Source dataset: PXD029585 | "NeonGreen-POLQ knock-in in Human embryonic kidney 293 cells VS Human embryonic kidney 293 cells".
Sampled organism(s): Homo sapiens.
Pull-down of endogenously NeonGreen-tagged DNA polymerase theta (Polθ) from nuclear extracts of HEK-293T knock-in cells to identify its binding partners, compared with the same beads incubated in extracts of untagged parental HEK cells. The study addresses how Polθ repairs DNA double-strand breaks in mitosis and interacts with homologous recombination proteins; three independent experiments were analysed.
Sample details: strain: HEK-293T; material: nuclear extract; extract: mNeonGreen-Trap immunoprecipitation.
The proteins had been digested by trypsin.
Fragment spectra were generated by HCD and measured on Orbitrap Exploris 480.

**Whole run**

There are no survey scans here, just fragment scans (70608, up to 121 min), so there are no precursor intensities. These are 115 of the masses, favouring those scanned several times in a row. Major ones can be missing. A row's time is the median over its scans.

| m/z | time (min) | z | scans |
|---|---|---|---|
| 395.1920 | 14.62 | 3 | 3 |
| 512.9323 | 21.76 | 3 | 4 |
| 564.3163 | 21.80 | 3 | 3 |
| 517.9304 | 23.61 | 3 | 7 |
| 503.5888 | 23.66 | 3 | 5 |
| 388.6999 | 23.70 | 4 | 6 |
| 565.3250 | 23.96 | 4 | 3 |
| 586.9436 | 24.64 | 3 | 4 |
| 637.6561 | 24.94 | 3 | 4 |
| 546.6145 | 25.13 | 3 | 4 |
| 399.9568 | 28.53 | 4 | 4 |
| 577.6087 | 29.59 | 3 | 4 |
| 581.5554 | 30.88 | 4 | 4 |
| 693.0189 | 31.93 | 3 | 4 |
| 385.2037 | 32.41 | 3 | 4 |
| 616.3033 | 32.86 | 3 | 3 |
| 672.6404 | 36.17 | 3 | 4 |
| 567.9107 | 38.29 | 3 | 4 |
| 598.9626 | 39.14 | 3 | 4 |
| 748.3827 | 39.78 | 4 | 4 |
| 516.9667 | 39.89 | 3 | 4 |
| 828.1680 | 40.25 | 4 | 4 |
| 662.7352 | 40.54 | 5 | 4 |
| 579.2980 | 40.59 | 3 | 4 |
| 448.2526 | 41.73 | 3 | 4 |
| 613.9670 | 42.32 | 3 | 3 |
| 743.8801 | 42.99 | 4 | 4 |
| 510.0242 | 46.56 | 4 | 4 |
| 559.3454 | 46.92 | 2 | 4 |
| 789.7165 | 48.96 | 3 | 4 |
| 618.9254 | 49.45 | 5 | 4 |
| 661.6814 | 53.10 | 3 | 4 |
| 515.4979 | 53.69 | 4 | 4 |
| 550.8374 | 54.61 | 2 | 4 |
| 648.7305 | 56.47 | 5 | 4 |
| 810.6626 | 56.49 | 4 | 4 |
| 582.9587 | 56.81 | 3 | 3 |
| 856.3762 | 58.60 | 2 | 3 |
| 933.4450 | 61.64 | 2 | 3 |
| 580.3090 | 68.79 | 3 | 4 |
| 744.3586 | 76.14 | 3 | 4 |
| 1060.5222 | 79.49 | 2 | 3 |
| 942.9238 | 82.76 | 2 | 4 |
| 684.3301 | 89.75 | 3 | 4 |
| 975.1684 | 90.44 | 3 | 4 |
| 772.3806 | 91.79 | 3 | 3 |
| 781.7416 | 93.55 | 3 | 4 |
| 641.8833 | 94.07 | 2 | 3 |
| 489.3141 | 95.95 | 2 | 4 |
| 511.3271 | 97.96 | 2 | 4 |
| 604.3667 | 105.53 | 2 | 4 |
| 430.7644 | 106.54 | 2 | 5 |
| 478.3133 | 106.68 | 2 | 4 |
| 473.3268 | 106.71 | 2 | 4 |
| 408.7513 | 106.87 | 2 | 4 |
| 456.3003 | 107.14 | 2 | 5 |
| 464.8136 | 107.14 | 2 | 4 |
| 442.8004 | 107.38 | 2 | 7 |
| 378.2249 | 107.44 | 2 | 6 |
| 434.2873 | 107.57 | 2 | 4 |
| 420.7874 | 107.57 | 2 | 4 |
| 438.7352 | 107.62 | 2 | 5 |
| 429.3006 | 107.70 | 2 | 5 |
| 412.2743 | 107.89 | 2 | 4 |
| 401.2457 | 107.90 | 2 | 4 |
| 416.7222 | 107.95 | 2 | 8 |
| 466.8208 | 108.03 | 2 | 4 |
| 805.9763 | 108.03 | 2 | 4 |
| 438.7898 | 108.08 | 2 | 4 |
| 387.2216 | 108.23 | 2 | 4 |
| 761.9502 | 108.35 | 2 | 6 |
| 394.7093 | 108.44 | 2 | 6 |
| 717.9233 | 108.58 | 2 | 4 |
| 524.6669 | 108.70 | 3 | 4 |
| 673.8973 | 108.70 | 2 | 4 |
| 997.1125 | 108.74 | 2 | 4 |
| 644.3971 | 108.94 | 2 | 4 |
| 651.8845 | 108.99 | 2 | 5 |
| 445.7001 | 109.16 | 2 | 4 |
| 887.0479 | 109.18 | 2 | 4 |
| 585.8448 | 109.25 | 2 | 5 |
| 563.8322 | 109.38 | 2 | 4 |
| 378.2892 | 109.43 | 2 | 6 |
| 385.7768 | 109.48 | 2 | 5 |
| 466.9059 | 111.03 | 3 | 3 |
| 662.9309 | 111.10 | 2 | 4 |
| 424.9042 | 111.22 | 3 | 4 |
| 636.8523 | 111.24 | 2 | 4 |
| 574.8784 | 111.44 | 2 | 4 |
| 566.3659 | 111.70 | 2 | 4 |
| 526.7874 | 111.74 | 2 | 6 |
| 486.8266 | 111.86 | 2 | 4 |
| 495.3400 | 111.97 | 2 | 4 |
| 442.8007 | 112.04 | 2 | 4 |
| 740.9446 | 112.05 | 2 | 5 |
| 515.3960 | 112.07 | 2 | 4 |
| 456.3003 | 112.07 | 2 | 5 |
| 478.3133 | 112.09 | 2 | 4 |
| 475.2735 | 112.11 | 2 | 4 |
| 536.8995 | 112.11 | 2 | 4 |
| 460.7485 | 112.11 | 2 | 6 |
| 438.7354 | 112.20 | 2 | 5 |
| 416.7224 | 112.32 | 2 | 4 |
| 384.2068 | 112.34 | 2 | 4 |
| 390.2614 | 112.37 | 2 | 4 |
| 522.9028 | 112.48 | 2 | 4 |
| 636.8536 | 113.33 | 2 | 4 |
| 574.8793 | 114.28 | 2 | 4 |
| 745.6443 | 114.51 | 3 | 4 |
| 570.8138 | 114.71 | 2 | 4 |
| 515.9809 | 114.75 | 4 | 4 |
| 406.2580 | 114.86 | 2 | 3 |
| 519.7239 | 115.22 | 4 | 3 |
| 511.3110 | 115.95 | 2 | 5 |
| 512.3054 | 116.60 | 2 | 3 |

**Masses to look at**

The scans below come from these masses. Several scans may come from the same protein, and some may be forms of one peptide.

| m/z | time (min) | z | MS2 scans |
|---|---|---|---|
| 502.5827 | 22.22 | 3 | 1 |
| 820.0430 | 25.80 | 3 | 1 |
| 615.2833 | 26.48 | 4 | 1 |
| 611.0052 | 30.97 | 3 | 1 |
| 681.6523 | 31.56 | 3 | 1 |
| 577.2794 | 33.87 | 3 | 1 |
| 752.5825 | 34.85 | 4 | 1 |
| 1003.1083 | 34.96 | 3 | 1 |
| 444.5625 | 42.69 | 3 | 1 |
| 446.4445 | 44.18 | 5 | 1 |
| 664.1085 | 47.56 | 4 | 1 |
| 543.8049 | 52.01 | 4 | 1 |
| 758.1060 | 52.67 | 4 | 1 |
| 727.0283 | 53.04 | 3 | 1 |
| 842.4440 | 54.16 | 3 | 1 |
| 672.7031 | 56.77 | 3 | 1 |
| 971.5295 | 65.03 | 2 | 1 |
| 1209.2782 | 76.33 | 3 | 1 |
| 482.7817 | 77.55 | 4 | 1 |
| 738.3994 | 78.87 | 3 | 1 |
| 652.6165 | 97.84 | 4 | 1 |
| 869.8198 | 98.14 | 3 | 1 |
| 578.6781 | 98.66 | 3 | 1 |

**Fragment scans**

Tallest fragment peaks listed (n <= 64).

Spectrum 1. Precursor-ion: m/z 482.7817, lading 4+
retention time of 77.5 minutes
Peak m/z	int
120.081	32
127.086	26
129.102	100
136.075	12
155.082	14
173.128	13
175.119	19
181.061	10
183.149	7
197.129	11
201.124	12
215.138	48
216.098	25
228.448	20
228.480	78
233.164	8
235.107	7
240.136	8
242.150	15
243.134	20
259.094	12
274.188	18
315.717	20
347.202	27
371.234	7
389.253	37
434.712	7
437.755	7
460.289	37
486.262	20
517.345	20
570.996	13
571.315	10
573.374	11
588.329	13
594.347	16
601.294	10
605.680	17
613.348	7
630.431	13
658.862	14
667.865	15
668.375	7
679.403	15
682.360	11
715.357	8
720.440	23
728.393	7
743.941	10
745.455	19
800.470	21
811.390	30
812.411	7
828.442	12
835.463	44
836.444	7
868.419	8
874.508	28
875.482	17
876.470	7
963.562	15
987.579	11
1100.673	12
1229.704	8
Leading candidate: ISQLEKELIEDLKTLR
Match probability: 99%
Other candidates: n/a
From: MAX gene-associated protein (MGA, Q8IWI9)
Assignments: 389.25 y3, 874.51 y7, 800.47 y13(2+), 517.35 y4, 315.72 y5(2+), 745.46 y6, 175.12 y1, 605.68 y15(3+), 679.40 y11(2+), 630.43 y5, 173.13 a2, 201.12 b2, 1100.67 y9, 828.44 b7, 987.58 y8, 571.32 b5, 743.94 y12(2+), 1229.70 y10, 437.76 y7(2+), 371.23 y3-H2O

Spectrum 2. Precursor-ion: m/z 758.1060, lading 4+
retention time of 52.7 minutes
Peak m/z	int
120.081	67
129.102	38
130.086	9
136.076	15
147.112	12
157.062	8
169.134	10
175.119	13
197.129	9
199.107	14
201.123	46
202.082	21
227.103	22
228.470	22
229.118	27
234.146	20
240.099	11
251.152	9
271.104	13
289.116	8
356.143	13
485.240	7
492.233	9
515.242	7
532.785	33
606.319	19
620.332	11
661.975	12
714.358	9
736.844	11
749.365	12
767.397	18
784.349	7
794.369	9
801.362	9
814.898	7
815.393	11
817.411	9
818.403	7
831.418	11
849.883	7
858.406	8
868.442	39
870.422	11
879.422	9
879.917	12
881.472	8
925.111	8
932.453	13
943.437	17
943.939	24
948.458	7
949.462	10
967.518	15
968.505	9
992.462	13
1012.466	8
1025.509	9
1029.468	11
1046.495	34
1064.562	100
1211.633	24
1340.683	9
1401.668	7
Leading candidate: VEQQKGFDNPEENSSEFPVTFKEESK
Match probability: 99%
Other candidates: n/a
From: MAX gene-associated protein (MGA, Q8IWI9)
Assignments: 1064.56 y9, 120.08 F immonium, 201.12 a2, 868.44 y7, 129.10 y1-H2O, 1046.50 b9, 532.79 y9(2+), 229.12 b2, 1211.63 y10, 943.94 y16(2+), 227.10 internal PE, 202.08 internal NS, 234.15 y2, 606.32 y10(2+), 767.40 y6, 967.52 y8, 199.11 internal PE-CO, 271.10 internal NSS-H2O, 932.45 b8, 992.46 y17(2+), 356.14 internal PEE, 661.98 y17(3+), 879.92 y15(2+) isotope, 147.11 y1, 749.37 y13-NH3(2+), 1029.47 b9-NH3, 815.39 y14(2+) isotope, 870.42 y15-H2O(2+), 620.33 y5, 169.13 internal PV-CO, 714.36 y12(2+), 492.23 y4, 879.42 y15(2+), 197.13 internal PV, 817.41 b7, 1340.68 y11, 130.09 y1-NH3, 289.12 internal NSS, 485.24 b4, 515.24 b9-NH3(2+), 814.90 y14(2+)

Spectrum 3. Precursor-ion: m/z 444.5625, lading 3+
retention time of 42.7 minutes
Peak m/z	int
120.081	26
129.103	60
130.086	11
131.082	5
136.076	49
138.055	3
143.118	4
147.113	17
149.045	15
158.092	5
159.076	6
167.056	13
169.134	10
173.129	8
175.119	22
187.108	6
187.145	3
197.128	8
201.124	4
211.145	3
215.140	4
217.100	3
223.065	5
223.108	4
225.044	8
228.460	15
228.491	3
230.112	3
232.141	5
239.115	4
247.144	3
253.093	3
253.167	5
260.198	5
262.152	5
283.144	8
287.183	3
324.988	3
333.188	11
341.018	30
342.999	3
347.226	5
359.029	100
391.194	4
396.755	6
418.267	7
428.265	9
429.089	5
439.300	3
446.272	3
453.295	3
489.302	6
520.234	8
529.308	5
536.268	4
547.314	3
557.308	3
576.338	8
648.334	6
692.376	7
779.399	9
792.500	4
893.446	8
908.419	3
Leading candidate: not identified

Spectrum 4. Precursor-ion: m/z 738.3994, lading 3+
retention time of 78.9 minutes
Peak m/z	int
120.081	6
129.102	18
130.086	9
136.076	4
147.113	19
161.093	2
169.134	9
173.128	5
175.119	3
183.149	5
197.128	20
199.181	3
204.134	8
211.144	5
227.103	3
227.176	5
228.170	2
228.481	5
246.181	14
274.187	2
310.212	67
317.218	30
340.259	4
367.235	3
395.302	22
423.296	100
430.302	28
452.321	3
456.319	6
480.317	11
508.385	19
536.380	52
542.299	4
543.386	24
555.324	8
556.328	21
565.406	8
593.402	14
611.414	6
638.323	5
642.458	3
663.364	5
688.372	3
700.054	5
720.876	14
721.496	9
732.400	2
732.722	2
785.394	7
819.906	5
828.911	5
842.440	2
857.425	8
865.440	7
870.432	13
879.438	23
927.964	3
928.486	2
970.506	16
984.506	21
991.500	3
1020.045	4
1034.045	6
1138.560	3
Leading candidate: DRLSQVLRDLEDESTPIVK
Match probability: 99%
Other candidates: n/a
From: Endoplasmic reticulum transmembrane helix translocase (ATP13A1, Q9HD20)
Assignments: 310.21 internal PIV, 879.44 b15(2+), 984.51 b17(2+), 147.11 y1, 129.10 y1-H2O, 720.88 b12(2+), 246.18 y2, 870.43 b15-H2O(2+), 130.09 y1-NH3, 785.39 b13(2+), 1034.05 b18(2+), 456.32 y4, 663.36 b11(2+), 819.91 b14-H2O(2+), 828.91 b14(2+), 700.05 y18(3+), 542.30 b9(2+), 927.96 b16(2+), 732.40 precursor-H2O(3+), 228.17 y2-H2O, 732.72 precursor-NH3(3+)

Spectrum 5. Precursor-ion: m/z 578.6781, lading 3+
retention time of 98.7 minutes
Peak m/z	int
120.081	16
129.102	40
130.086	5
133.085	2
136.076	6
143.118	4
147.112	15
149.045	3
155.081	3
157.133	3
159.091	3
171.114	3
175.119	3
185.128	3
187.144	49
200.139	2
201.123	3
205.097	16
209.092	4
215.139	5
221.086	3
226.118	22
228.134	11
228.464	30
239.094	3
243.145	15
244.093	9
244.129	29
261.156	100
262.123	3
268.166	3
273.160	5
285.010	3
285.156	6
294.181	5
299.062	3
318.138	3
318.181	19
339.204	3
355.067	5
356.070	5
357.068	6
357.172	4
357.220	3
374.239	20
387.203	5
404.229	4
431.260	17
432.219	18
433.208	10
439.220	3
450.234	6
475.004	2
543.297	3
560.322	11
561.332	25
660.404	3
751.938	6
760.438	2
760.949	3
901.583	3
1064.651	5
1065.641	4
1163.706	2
Leading candidate: TLQDIVYKLVPGLFK
Match probability: 99%
Other candidates: n/a
From: Polycomb complex protein BMI-1 (BMI1, P35226) (or a close relative)
Assignments: 187.14 a2, 129.10 y1-H2O, 561.33 y5, 318.18 internal GLF, 120.08 F immonium, 147.11 y1, 136.08 Y immonium, 751.94 y13-NH3(2+), 1064.65 y9, 294.18 y2, 130.09 y1-NH3, 215.14 b2, 268.17 internal PGL, 660.40 y6, 901.58 y8, 1163.71 y10, 760.44 y13(2+)

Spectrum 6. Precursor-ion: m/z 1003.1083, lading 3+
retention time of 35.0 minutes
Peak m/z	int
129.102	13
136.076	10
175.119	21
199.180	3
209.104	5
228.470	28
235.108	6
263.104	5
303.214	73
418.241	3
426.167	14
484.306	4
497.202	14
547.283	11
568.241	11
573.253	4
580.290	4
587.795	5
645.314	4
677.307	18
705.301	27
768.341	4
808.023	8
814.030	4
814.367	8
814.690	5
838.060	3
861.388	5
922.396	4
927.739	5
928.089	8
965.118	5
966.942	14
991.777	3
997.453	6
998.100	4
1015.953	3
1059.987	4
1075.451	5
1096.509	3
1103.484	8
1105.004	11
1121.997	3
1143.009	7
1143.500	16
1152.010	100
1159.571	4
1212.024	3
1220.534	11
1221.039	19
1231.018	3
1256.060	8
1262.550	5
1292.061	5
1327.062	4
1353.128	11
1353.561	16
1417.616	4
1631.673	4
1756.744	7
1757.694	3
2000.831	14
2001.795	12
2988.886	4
Leading candidate: DFYAAHPSADAANGSNEDRGEVADEDKR
Match probability: 99%
Other candidates: n/a
From: Polycomb complex protein BMI-1 (BMI1, P35226)
Assignments: 1152.01 y22(2+), 303.21 y2, 705.30 b6, 175.12 y1, 1221.04 y23(2+) isotope, 677.31 a6, 1143.50 y22-NH3(2+), 426.17 b3, 497.20 b4, 966.94 y18(2+), 568.24 b5, 547.28 y4, 1220.53 y23(2+), 136.08 Y immonium, 1256.06 y24(2+), 1103.48 y21(2+), 1143.01 y22-H2O(2+), 235.11 a2, 263.10 b2, 1075.45 b10, 587.80 y10(2+), 861.39 y25(3+), 209.10 internal AH, 645.31 y11(2+), 1231.02 b24(2+), 418.24 y3, 1212.02 y23-NH3(2+)

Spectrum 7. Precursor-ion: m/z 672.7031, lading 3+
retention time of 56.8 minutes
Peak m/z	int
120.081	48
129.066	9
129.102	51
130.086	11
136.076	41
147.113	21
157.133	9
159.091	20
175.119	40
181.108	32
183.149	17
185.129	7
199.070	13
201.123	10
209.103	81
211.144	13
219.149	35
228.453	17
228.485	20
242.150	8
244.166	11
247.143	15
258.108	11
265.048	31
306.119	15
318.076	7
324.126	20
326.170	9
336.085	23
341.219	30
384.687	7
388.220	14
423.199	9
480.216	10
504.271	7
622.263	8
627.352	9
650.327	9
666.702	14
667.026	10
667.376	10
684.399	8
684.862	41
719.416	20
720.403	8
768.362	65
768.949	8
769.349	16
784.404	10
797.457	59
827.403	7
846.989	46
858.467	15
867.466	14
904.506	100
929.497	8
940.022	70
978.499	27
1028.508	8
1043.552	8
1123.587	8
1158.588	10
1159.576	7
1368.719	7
Leading candidate: HADVGVALLANAPERVVER
Match probability: 99%
Other candidates: n/a
From: Endoplasmic reticulum transmembrane helix translocase (ATP13A1, Q9HD20)
Assignments: 904.51 y17(2+), 209.10 b2, 940.02 y18(2+), 797.46 y15(2+), 846.99 y16(2+), 175.12 y1, 181.11 a2, 341.22 internal GVAL, 324.13 b3, 719.42 y13(2+), 306.12 b3-H2O, 867.47 y7-NH3, 666.70 precursor-H2O(3+), 667.03 precursor-NH3(3+), 480.22 b5, 650.33 b7, 627.35 y11(2+), 157.13 internal AL-CO, 423.20 b4, 1123.59 y10-NH3, 768.95 y14(2+), 185.13 internal AL

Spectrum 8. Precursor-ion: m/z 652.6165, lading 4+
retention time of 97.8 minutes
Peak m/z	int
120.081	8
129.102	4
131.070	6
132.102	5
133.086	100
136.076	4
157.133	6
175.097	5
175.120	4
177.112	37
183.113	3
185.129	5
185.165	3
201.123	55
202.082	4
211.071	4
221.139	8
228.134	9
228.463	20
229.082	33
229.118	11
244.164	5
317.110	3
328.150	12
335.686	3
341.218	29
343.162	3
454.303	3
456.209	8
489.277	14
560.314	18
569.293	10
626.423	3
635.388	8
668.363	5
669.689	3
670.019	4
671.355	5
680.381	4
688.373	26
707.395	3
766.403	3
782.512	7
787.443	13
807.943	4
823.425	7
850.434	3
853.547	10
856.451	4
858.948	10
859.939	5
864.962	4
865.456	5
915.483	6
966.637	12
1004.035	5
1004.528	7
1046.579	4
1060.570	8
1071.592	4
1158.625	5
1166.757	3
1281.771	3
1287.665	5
Leading candidate: ALLAAGPALIANGDELVAAVWPYRR
Match probability: 90%
Other candidates: n/a
From: Endoplasmic reticulum transmembrane helix translocase (ATP13A1, Q9HD20)
Assignments: 858.95 y15(2+), 823.43 y14(2+), 157.13 a2, 915.48 y16(2+), 185.13 b2, 136.08 Y immonium, 175.12 y1, 680.38 y11(2+), 850.43 y15-NH3(2+), 766.40 y13(2+)

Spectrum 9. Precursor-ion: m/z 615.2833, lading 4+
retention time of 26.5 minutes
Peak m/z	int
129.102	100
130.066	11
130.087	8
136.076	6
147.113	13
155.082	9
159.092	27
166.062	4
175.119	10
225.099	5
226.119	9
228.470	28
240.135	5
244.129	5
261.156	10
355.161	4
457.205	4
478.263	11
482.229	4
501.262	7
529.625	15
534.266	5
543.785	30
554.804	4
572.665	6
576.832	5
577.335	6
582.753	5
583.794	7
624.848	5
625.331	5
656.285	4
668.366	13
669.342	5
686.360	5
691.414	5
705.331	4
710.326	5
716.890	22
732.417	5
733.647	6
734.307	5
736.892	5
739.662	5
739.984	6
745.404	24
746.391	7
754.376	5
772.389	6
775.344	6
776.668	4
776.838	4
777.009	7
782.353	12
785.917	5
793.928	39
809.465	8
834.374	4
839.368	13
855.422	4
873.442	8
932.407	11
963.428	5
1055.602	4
Leading candidate: LKESHWEENRNENSGNSWNK
Match probability: 90%
Other candidates: n/a
From: Protein SCAF11 (SCAF11, Q99590)
Assignments: 129.10 y1-H2O, 159.09 W immonium, 147.11 y1, 839.37 y14(2+), 782.35 y19(3+), 932.41 y15(2+), 261.16 y2, 130.09 y1-NH3, 775.34 y7-NH3, 534.27 y4, 739.66 y18(3+), 244.13 y2-NH3, 710.33 y12(2+), 705.33 y6

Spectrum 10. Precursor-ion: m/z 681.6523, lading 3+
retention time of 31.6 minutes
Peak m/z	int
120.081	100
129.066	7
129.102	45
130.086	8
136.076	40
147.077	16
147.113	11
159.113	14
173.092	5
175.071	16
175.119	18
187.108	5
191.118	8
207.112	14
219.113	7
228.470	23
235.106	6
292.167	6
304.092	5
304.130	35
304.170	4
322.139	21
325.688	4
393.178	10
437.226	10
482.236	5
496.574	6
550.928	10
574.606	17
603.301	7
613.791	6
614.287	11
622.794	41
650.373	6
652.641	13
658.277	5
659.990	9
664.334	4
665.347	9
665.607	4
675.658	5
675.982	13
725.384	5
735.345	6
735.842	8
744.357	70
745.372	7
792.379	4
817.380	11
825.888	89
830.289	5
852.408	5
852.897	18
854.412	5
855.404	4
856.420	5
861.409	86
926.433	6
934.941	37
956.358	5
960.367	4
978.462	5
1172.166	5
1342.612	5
Leading candidate: SSFAYKDQNENRWQNR
Match probability: 99%
Other candidates: n/a
From: Protein SCAF11 (SCAF11, Q99590)
Assignments: 120.08 F immonium, 825.89 y12(2+), 861.41 y13(2+), 744.36 y11(2+), 622.79 y9(2+), 136.08 Y immonium, 934.94 y14(2+), 304.13 b3-H2O, 322.14 b3, 175.12 y1, 852.90 y13-NH3(2+), 574.61 y13(3+), 147.08 a2, 175.07 b2, 207.11 internal SF-CO, 675.98 precursor-NH3(3+), 652.64 y15(3+), 817.38 y12-NH3(2+), 614.29 y9-NH3(2+), 393.18 b4, 437.23 y6(2+), 191.12 internal FA-CO, 735.84 y11-NH3(2+), 219.11 internal FA, 603.30 y4, 235.11 internal SF, 292.17 internal YK, 613.79 y9-H2O(2+), 926.43 y14-NH3(2+), 735.35 y11-H2O(2+), 978.46 y15(2+), 856.42 y6-NH3, 852.41 y13-H2O(2+)

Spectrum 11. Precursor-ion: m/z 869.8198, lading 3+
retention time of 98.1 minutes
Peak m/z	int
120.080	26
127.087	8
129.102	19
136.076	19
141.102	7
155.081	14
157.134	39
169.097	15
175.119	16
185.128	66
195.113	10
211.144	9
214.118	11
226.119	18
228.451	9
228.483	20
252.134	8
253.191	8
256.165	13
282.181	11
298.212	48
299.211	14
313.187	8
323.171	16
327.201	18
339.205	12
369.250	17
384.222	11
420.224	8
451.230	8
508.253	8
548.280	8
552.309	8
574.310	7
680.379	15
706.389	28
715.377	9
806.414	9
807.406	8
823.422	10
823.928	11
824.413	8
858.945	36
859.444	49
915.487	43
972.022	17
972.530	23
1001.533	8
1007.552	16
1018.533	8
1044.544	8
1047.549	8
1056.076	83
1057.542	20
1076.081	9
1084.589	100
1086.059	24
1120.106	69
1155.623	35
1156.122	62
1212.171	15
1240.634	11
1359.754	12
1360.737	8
Same neutral mass as scan 8, at another charge and at about the same time. Recurring here: that scan's b2, y1, y11(2+), y14(2+), y15(2+) and y16(2+).
Leading candidate: ALLAAGPALIANGDELVAAVWPYRR
Match probability: 99%
Other candidates: n/a
From: Endoplasmic reticulum transmembrane helix translocase (ATP13A1, Q9HD20)
Assignments: 1084.59 y20(2+), 1056.08 y19(2+), 1120.11 y21(2+), 185.13 b2, 1156.12 y22(2+) isotope, 859.44 y15(2+) isotope, 298.21 b3, 915.49 y16(2+), 157.13 a2, 858.95 y15(2+), 1155.62 y22(2+), 972.53 y17(2+) isotope, 136.08 Y immonium, 226.12 internal AGP, 369.25 b4, 972.02 y17(2+), 175.12 y1, 1007.55 y18(2+), 1212.17 y23(2+), 169.10 internal PA, 680.38 y11(2+), 155.08 internal GP, 256.17 internal LAA, 1359.75 y11, 339.21 internal GPAL, 823.93 y14(2+) isotope, 282.18 internal PAL, 823.42 y14(2+), 1076.08 y20-NH3(2+), 313.19 internal LAAG, 1047.55 y19-NH3(2+), 1001.53 y8-NH3, 127.09 internal GP-CO, 574.31 y4-NH3, 141.10 internal PA-CO

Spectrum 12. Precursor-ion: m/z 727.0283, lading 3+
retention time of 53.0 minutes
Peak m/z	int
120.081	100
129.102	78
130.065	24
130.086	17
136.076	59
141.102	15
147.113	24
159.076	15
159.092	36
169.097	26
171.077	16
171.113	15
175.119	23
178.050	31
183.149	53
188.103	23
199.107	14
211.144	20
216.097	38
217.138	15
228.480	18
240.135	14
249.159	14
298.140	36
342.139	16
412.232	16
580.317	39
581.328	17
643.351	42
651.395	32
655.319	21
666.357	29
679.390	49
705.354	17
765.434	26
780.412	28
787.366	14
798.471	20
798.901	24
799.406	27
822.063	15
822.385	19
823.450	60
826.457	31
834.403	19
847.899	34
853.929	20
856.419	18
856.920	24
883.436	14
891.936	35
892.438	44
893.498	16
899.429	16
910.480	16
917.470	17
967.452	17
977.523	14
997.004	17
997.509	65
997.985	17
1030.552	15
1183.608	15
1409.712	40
Leading candidate: NTSGLPAEPESVSSPPTLHMK
Match probability: 90%
Other candidates: n/a
From: MAX gene-associated protein (MGA, Q8IWI9)
Assignments: 129.10 y1-H2O, 997.51 y9, 823.45 y7, 1409.71 y13, 216.10 b2, 298.14 internal PAE, 147.11 y1, 188.10 a2, 853.93 y16(2+), 130.09 y1-NH3, 705.35 y13(2+), 910.48 y8, 342.14 b4-H2O, 412.23 y7(2+), 1183.61 y11

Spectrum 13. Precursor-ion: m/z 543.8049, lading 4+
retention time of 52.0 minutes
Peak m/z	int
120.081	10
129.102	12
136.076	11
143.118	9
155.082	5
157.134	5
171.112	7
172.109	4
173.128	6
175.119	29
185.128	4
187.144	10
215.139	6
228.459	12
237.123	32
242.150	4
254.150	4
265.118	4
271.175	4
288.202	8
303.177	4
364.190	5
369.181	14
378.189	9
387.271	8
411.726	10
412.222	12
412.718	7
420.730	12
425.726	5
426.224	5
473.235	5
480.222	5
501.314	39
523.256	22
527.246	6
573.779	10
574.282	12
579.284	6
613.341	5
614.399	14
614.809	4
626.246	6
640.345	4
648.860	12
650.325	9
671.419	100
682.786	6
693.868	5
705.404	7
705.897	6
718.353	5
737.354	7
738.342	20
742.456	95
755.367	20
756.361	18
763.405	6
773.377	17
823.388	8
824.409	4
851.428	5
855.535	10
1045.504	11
Compared with scan 7, this peptide measures about 156.10 Da heavier. Shared peaks include scan 7's b5, b7 and y1. Moved by the same mass, divided by the ion's charge: that scan's y11(2+) to 705.40 (y12(2+) here).
Leading candidate: HADVGVALLANAPERVVERR
Match probability: 90%
Other candidates: n/a
From: Endoplasmic reticulum transmembrane helix translocase (ATP13A1, Q9HD20)
Assignments: 175.12 y1, 648.86 y11(2+), 650.33 b7, 705.40 y12(2+), 579.28 b6, 763.41 b8, 613.34 y10(2+), 480.22 b5, 640.35 y11-NH3(2+)

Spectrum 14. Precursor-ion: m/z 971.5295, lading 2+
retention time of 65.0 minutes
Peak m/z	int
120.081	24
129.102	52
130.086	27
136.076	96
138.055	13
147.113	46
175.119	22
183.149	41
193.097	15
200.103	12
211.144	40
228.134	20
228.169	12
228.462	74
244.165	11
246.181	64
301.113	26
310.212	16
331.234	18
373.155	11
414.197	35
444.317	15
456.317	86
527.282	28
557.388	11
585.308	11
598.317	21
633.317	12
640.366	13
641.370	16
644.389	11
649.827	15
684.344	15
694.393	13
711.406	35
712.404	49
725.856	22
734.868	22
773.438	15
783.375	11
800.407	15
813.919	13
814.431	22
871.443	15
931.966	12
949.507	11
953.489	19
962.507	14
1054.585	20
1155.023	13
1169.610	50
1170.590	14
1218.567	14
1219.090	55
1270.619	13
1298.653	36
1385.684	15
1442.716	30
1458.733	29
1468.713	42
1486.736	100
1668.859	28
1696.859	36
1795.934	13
Relative to scan 4, the neutral mass is about 271.13 Da lighter. Recurring here: scan 4's y1, y2 and y4. Moved by the same mass, divided by the ion's charge: that scan's b12(2+) to 585.31 (b10(2+) here), b13(2+) to 649.83 (b11(2+) here).
Leading candidate: LSQVLRDLEDESTPIVK
Match probability: 90%
Other candidates: n/a
From: Endoplasmic reticulum transmembrane helix translocase (ATP13A1, Q9HD20)
Assignments: 1486.74 b13, 456.32 y4, 246.18 y2, 129.10 y1-H2O, 1169.61 b10, 147.11 y1, 1468.71 b13-H2O, 1298.65 b11, 1696.86 b15, 1458.73 a13, 130.09 y1-NH3, 734.87 b13-H2O(2+), 1054.59 b9, 310.21 internal PIV, 871.44 y8-NH3, 649.83 b11(2+), 1385.68 b12, 773.44 y7, 684.34 b12-H2O(2+), 962.51 precursor-H2O(2+), 1795.93 b16, 228.17 y2-H2O, 644.39 y6, 585.31 b10(2+)

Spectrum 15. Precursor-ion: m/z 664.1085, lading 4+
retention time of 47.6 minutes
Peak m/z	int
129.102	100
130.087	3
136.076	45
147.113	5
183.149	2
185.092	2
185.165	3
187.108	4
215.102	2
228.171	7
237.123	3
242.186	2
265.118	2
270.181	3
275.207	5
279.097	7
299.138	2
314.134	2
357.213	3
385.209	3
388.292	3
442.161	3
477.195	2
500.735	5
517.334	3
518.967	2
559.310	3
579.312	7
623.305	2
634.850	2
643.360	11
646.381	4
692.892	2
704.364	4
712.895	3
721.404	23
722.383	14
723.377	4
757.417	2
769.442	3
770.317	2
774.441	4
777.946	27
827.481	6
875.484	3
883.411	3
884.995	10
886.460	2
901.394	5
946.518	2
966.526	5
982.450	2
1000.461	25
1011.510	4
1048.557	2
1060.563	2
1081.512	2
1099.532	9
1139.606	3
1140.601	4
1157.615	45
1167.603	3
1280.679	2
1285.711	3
Leading candidate: VKETTYYDVLGVKPNATQEELKK
Match probability: 99%
Other candidates: n/a
From: DnaJ homolog subfamily A member 1 (DNAJA1, P31689)
Assignments: 129.10 y1-H2O, 136.08 Y immonium, 1157.62 y10, 777.95 y14(2+), 1000.46 b8, 721.40 y13(2+), 643.36 y11(2+), 885.00 y16(2+), 1099.53 b9, 228.17 b2, 579.31 y10(2+), 279.10 internal YD, 827.48 y15(2+), 500.74 b8(2+), 966.53 y17(2+), 147.11 y1, 275.21 y2, 187.11 internal DV-CO, 774.44 y6, 704.36 b6-H2O, 646.38 y5, 1140.60 y10-H2O isotope, 1139.61 y10-H2O, 1285.71 y11, 875.48 y7, 388.29 y3, 130.09 y1-NH3, 559.31 b5, 270.18 internal VLG, 237.12 internal TY-CO, 357.21 b3, 385.21 internal DVLG, 442.16 internal YYD, 712.90 y13-NH3(2+), 517.33 y4, 1060.56 y9, 242.19 internal LK, 982.45 b8-H2O, 634.85 y11-NH3(2+), 518.97 y14(3+), 215.10 internal DV, 692.89 y12(2+), 946.52 y8, 265.12 internal TY, 1081.51 b9-H2O

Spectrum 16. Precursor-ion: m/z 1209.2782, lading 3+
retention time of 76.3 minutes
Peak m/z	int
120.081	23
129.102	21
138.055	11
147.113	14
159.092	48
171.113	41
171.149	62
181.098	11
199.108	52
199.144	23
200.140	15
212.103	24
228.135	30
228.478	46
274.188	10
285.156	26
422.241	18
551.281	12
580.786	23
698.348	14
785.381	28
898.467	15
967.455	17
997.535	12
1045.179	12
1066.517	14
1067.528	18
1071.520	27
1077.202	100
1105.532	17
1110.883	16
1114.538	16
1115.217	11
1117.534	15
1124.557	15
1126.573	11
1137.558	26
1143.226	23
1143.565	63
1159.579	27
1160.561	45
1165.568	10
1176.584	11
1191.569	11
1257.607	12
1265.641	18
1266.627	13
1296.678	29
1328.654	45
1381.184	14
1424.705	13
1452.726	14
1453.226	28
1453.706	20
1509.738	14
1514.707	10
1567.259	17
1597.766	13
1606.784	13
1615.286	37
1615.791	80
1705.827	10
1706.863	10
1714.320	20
Leading candidate: VVPTPNNGSTELVALHRNEGEDGLEVLSFEFQK
Match probability: 99%
Other candidates: n/a
From: Endoplasmic reticulum transmembrane helix translocase (ATP13A1, Q9HD20)
Assignments: 1615.79 y29(2+) isotope, 1143.57 y31(3+) isotope, 171.15 a2, 1615.29 y29(2+), 1296.68 y11, 1453.23 y26(2+) isotope, 785.38 y6, 1159.58 y20(2+), 199.14 b2, 120.08 F immonium, 1143.23 y31(3+), 129.10 y1-H2O, 1714.32 y31(2+), 422.24 y3, 1265.64 y22(2+), 1110.88 y30(3+), 898.47 y7, 1509.74 y27(2+), 698.35 y5, 147.11 y1, 1452.73 y26(2+), 1597.77 y14, 1606.78 y29-NH3(2+), 551.28 y4, 997.54 y8, 1126.57 y9, 1705.83 y31-NH3(2+), 1165.57 b22(2+)

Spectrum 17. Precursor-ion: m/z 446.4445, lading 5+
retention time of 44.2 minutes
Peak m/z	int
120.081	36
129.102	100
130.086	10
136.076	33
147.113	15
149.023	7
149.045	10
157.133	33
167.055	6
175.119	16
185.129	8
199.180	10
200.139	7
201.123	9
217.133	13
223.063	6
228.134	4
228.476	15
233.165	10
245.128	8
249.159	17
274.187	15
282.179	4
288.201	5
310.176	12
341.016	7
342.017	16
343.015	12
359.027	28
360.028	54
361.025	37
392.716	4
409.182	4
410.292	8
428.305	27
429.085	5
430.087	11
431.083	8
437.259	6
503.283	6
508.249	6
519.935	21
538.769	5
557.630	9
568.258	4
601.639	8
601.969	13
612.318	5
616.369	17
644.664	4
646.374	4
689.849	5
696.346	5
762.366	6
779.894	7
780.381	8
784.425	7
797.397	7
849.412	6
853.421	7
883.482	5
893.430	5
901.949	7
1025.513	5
Leading candidate: LAIKPFYQNKDITKEEYK
Match probability: 99%
Other candidates: n/a
From: Protein SCAF11 (SCAF11, Q99590)
Assignments: 129.10 y1-H2O, 120.08 F immonium, 157.13 a2, 136.08 Y immonium, 147.11 y1, 601.97 y14(3+) isotope, 310.18 y2, 130.09 y1-NH3, 185.13 b2, 601.64 y14(3+), 780.38 y6-NH3, 779.89 y12(2+), 797.40 y6, 901.95 y14(2+), 853.42 y13(2+), 1025.51 y8, 696.35 y5, 893.43 y14-NH3(2+), 689.85 y11-NH3(2+), 568.26 y4

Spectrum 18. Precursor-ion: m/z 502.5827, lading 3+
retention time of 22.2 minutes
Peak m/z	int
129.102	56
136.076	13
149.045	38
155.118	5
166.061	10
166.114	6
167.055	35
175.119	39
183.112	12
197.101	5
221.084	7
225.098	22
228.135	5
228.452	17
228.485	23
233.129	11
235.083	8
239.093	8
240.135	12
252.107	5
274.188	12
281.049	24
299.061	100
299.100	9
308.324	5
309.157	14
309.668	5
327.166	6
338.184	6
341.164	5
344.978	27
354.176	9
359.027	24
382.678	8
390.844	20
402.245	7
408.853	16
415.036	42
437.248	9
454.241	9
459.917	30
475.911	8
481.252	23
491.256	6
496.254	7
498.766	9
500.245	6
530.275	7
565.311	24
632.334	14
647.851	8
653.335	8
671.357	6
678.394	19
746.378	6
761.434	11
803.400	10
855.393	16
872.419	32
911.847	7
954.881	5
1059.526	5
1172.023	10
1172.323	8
Leading candidate: M[+15.9949]GNKPHM[+15.9949]IQVYR
Match probability: 90%
Other candidates: n/a
From: Endoplasmic reticulum transmembrane helix translocase (ATP13A1, Q9HD20)
Assignments: 175.12 y1, 565.31 y4, 481.25 precursor-CH4SO(3+), 678.39 y5, 136.08 Y immonium, 761.43 y6-CH4SO, 437.25 y3, 530.28 y8(2+), 338.18 y2, 1059.53 y8, 341.16 b6(2+)

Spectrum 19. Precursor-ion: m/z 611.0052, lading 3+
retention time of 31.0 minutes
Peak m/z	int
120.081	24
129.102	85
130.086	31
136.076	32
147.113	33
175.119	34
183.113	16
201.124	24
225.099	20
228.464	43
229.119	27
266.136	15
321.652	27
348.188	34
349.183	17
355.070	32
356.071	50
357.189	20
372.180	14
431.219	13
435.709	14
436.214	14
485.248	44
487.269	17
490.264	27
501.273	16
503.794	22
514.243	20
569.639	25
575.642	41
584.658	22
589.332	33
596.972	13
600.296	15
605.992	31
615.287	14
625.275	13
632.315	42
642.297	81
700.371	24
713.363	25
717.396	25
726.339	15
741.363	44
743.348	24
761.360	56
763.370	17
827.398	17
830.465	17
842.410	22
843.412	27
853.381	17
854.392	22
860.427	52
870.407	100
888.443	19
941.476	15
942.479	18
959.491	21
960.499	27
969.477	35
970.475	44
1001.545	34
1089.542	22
Leading candidate: RKPSSSTSGLIQVASNAK
Match probability: 90%
Other candidates: n/a
From: MAX gene-associated protein (MGA, Q8IWI9)
Assignments: 129.10 y1-H2O, 1001.55 b10, 147.11 y1, 589.33 y6, 130.09 y1-NH3, 490.26 y5, 717.40 y7, 201.12 y2-NH3, 700.37 y7-NH3, 888.44 b9, 830.47 y8, 501.27 b10(2+), 436.21 b9-NH3(2+)
Likely co-fragmented peptide: NNREQVEVVEFHSNK (3+), giving 348.19 y3, 485.25 y4, 632.32 y5, 642.30 b5, 741.36 b6, 761.36 y6, 860.43 y7, 870.41 b7, 959.49 y8, 969.48 b8

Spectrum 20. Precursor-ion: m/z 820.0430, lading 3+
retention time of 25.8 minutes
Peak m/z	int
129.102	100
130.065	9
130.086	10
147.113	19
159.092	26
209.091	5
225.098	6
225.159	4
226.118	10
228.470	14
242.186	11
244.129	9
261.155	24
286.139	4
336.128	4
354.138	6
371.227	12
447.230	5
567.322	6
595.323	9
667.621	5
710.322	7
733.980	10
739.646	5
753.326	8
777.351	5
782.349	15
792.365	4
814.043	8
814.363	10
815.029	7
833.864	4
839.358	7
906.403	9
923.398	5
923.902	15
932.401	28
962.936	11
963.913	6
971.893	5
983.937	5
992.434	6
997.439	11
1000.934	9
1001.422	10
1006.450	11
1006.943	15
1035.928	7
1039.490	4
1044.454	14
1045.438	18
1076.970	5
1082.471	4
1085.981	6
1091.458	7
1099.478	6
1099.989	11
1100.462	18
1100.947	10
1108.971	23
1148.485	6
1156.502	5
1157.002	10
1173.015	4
The same neutral mass as scan 9, at another charge. Shared peaks include that scan's y1, y2, y12(2+), y14(2+), y15(2+), y18(3+) and y19(3+).
Leading candidate: LKESHWEENRNENSGNSWNK
Match probability: 99%
Other candidates: n/a
From: Protein SCAF11 (SCAF11, Q99590)
Assignments: 129.10 y1-H2O, 932.40 y15(2+), 159.09 W immonium, 261.16 y2, 1108.97 y18(2+), 147.11 y1, 1100.46 y18-NH3(2+), 1006.94 b17(2+) isotope, 782.35 y19(3+), 923.90 y15-NH3(2+), 1044.45 y17(2+), 371.23 b3, 962.94 b16(2+), 1006.45 b17(2+), 997.44 b17-H2O(2+), 242.19 b2, 1099.99 b18(2+) isotope, 814.36 precursor-NH3(3+), 1157.00 b19(2+) isotope, 130.09 y1-NH3, 1000.93 y16(2+), 244.13 y2-NH3, 595.32 b5, 906.40 y8, 814.04 precursor-H2O(3+), 710.32 y12(2+), 839.36 y14(2+), 1035.93 y17-NH3(2+), 567.32 a5, 354.14 internal ESH, 1099.48 b18(2+), 225.10 internal SH, 992.43 y16-NH3(2+), 1156.50 b19(2+), 447.23 y3, 739.65 y18(3+), 923.40 y15-H2O(2+), 792.37 y7, 336.13 internal ESH-H2O, 225.16 b2-NH3, 1173.02 y19(2+), 1039.49 b8

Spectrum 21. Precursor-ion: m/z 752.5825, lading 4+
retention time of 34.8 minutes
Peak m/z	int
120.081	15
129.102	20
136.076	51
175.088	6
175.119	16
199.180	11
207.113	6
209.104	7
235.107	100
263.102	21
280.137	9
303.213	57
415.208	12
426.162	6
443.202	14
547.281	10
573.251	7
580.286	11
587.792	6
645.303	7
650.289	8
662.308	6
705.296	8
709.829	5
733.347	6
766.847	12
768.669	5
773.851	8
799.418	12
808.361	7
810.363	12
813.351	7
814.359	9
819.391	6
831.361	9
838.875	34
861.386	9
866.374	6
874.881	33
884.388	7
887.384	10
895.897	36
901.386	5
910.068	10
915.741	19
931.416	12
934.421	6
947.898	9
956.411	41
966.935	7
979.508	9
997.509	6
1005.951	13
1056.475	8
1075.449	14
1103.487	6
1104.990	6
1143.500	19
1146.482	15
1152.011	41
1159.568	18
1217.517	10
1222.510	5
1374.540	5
Same neutral mass as scan 6, at another charge and at about the same time. Shared peaks include scan 6's y2, y4, y10(2+), y11(2+), y18(2+), y21(2+), y22(2+) and y25(3+).
Leading candidate: DFYAAHPSADAANGSNEDRGEVADEDKR
Match probability: 99%
Other candidates: n/a
From: Polycomb complex protein BMI-1 (BMI1, P35226)
Assignments: 235.11 a2, 303.21 y2, 136.08 Y immonium, 1152.01 y22(2+), 895.90 y16(2+), 838.88 y15(2+), 263.10 b2, 915.74 y26(3+), 1143.50 y22-NH3(2+), 175.12 y1, 120.08 F immonium, 1146.48 b11, 1075.45 b10, 443.20 internal YAAH, 810.36 y14(2+), 766.85 y13(2+), 931.42 y17(2+), 887.38 y16-NH3(2+), 547.28 y4, 1217.52 b12, 861.39 y25(3+), 705.30 b6, 966.94 y18(2+), 209.10 internal AH, 645.30 y11(2+), 733.35 y6, 587.79 y10(2+), 1103.49 y21(2+), 426.16 b3, 662.31 y5, 709.83 y12(2+), 1222.51 b24-NH3(2+)

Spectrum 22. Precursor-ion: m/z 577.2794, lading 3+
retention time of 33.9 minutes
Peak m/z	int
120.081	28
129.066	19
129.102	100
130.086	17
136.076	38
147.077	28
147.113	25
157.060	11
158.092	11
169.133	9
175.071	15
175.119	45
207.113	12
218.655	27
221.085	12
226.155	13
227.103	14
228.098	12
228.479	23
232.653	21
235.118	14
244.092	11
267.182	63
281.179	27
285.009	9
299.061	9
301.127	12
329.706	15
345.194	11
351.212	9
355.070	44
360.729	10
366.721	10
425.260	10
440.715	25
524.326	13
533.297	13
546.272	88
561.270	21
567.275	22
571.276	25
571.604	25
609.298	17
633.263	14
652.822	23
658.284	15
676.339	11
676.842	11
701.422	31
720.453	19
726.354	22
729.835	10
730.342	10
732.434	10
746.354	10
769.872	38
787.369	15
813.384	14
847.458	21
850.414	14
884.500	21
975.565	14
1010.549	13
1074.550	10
Leading candidate: SSSFGRIDRDSYSPR
Match probability: 90%
Other candidates: n/a
From: Protein SCAF11 (SCAF11, Q99590)
Assignments: 175.12 y1, 136.08 Y immonium, 769.87 y13-NH3(2+), 147.08 a2, 120.08 F immonium, 571.28 precursor-H2O(3+), 440.72 y7(2+), 571.60 precursor-NH3(3+), 652.82 y11-NH3(2+), 726.35 y12-NH3(2+), 561.27 b10(2+), 609.30 y5, 175.07 b2, 850.41 b8, 813.38 y14-NH3(2+), 244.09 b3-H2O, 158.09 y1-NH3, 157.06 b2-H2O, 730.34 b13(2+) isotope, 729.84 b13(2+)

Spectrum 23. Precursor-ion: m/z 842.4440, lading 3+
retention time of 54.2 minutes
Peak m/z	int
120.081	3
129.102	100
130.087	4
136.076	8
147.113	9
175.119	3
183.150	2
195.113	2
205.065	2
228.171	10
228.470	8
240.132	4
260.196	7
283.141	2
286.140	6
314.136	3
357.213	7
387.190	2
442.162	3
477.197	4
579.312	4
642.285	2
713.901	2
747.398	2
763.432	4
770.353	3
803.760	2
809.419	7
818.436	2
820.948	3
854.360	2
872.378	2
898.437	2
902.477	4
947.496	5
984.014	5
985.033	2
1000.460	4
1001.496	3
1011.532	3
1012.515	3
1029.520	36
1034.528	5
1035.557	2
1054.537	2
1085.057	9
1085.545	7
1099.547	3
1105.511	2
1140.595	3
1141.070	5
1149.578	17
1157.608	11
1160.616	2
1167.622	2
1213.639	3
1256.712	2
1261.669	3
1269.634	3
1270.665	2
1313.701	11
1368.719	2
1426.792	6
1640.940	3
Compared with scan 15, this peptide measures about 128.09 Da lighter. The peaks in common include that scan's b2, b3, b8 and y1. Shifted by that mass: that scan's y3 to 260.20 (y2 here), y7 to 747.40 (y6 here), y8 to 818.44 (y7 here), y10 to 1029.52 (y9 here), y11 to 1157.61 (y10 here).
Leading candidate: VKETTYYDVLGVKPNATQEELK
Match probability: 99%
Other candidates: n/a
From: DnaJ homolog subfamily A member 1 (DNAJA1, P31689)
Assignments: 129.10 y1-H2O, 1029.52 y9, 1149.58 y20(2+), 1313.70 y12, 1157.61 y10, 228.17 b2, 147.11 y1, 1085.06 y19(2+), 136.08 Y immonium, 357.21 b3, 809.42 y21(3+), 260.20 y2, 1426.79 y13, 1034.53 y18(2+), 1141.07 y20-NH3(2+), 984.01 y17(2+), 763.43 y14(2+), 1000.46 b8, 579.31 y10(2+), 902.48 y16(2+), 130.09 y1-NH3, 820.95 y15(2+), 1269.63 b11, 1140.60 y10-NH3, 442.16 internal YYD, 1213.64 y21(2+), 818.44 y7, 713.90 y13(2+), 747.40 y6, 283.14 internal PNA, 1368.72 b12

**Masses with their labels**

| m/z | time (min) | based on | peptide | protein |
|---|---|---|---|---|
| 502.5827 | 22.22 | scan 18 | M[+15.9949]GNKPHM[+15.9949]IQVYR | ATP13A1 |
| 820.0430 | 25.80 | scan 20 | LKESHWEENRNENSGNSWNK | SCAF11 |
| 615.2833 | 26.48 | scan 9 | LKESHWEENRNENSGNSWNK | SCAF11 |
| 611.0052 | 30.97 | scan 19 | RKPSSSTSGLIQVASNAK | MGA |
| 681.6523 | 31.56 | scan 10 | SSFAYKDQNENRWQNR | SCAF11 |
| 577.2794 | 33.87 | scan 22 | SSSFGRIDRDSYSPR | SCAF11 |
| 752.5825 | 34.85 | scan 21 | DFYAAHPSADAANGSNEDRGEVADEDKR | BMI1 |
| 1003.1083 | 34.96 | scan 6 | DFYAAHPSADAANGSNEDRGEVADEDKR | BMI1 |
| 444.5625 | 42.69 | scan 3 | not assigned | - |
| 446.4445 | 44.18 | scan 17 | LAIKPFYQNKDITKEEYK | SCAF11 |
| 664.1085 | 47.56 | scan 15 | VKETTYYDVLGVKPNATQEELKK | DNAJA1 |
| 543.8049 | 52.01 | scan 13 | HADVGVALLANAPERVVERR | ATP13A1 |
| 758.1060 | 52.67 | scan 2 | VEQQKGFDNPEENSSEFPVTFKEESK | MGA |
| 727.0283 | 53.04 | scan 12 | NTSGLPAEPESVSSPPTLHMK | MGA |
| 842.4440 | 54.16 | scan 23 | VKETTYYDVLGVKPNATQEELK | DNAJA1 |
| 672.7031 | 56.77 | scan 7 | HADVGVALLANAPERVVER | ATP13A1 |
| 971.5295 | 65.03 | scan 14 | LSQVLRDLEDESTPIVK | ATP13A1 |
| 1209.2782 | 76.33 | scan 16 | VVPTPNNGSTELVALHRNEGEDGLEVLSFEFQK | ATP13A1 |
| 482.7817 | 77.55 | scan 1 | ISQLEKELIEDLKTLR | MGA |
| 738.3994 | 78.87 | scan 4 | DRLSQVLRDLEDESTPIVK | ATP13A1 |
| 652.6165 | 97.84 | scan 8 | ALLAAGPALIANGDELVAAVWPYRR | ATP13A1 |
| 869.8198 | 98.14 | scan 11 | ALLAAGPALIANGDELVAAVWPYRR | ATP13A1 |
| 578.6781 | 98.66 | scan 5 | TLQDIVYKLVPGLFK | BMI1 (or a close relative) |

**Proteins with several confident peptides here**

- Scans 1, 2, 12 and 19: 4 peptides of MAX gene-associated protein (MGA, Q8IWI9). These scans cover residues 703-718, 1467-1484, 2114-2139 and 2950-2970 of its 3065 residues.
- Scans 4, 7, 8, 11, 13, 14, 16 and 18: 7 peptides of Endoplasmic reticulum transmembrane helix translocase (ATP13A1, Q9HD20). These scans cover residues 34-58, 144-176, 294-305, 874-893 and 932-950 of its 1204 residues.
- Scans 5, 6 and 21: 2 peptides of Polycomb complex protein BMI-1 (BMI1, P35226). These scans cover residues 74-88 and 96-123 of its 326 residues. 1 of the peptides could also come from a close relative.
- Scans 9, 10, 17, 20 and 22: 4 peptides of Protein SCAF11 (SCAF11, Q99590). These scans cover residues 951-965, 1042-1061, 1085-1100 and 1389-1406 of its 1463 residues.
- Scans 15 and 23: 2 peptides of DnaJ homolog subfamily A member 1 (DNAJA1, P31689). These scans cover residues 2-24 of its 397 residues.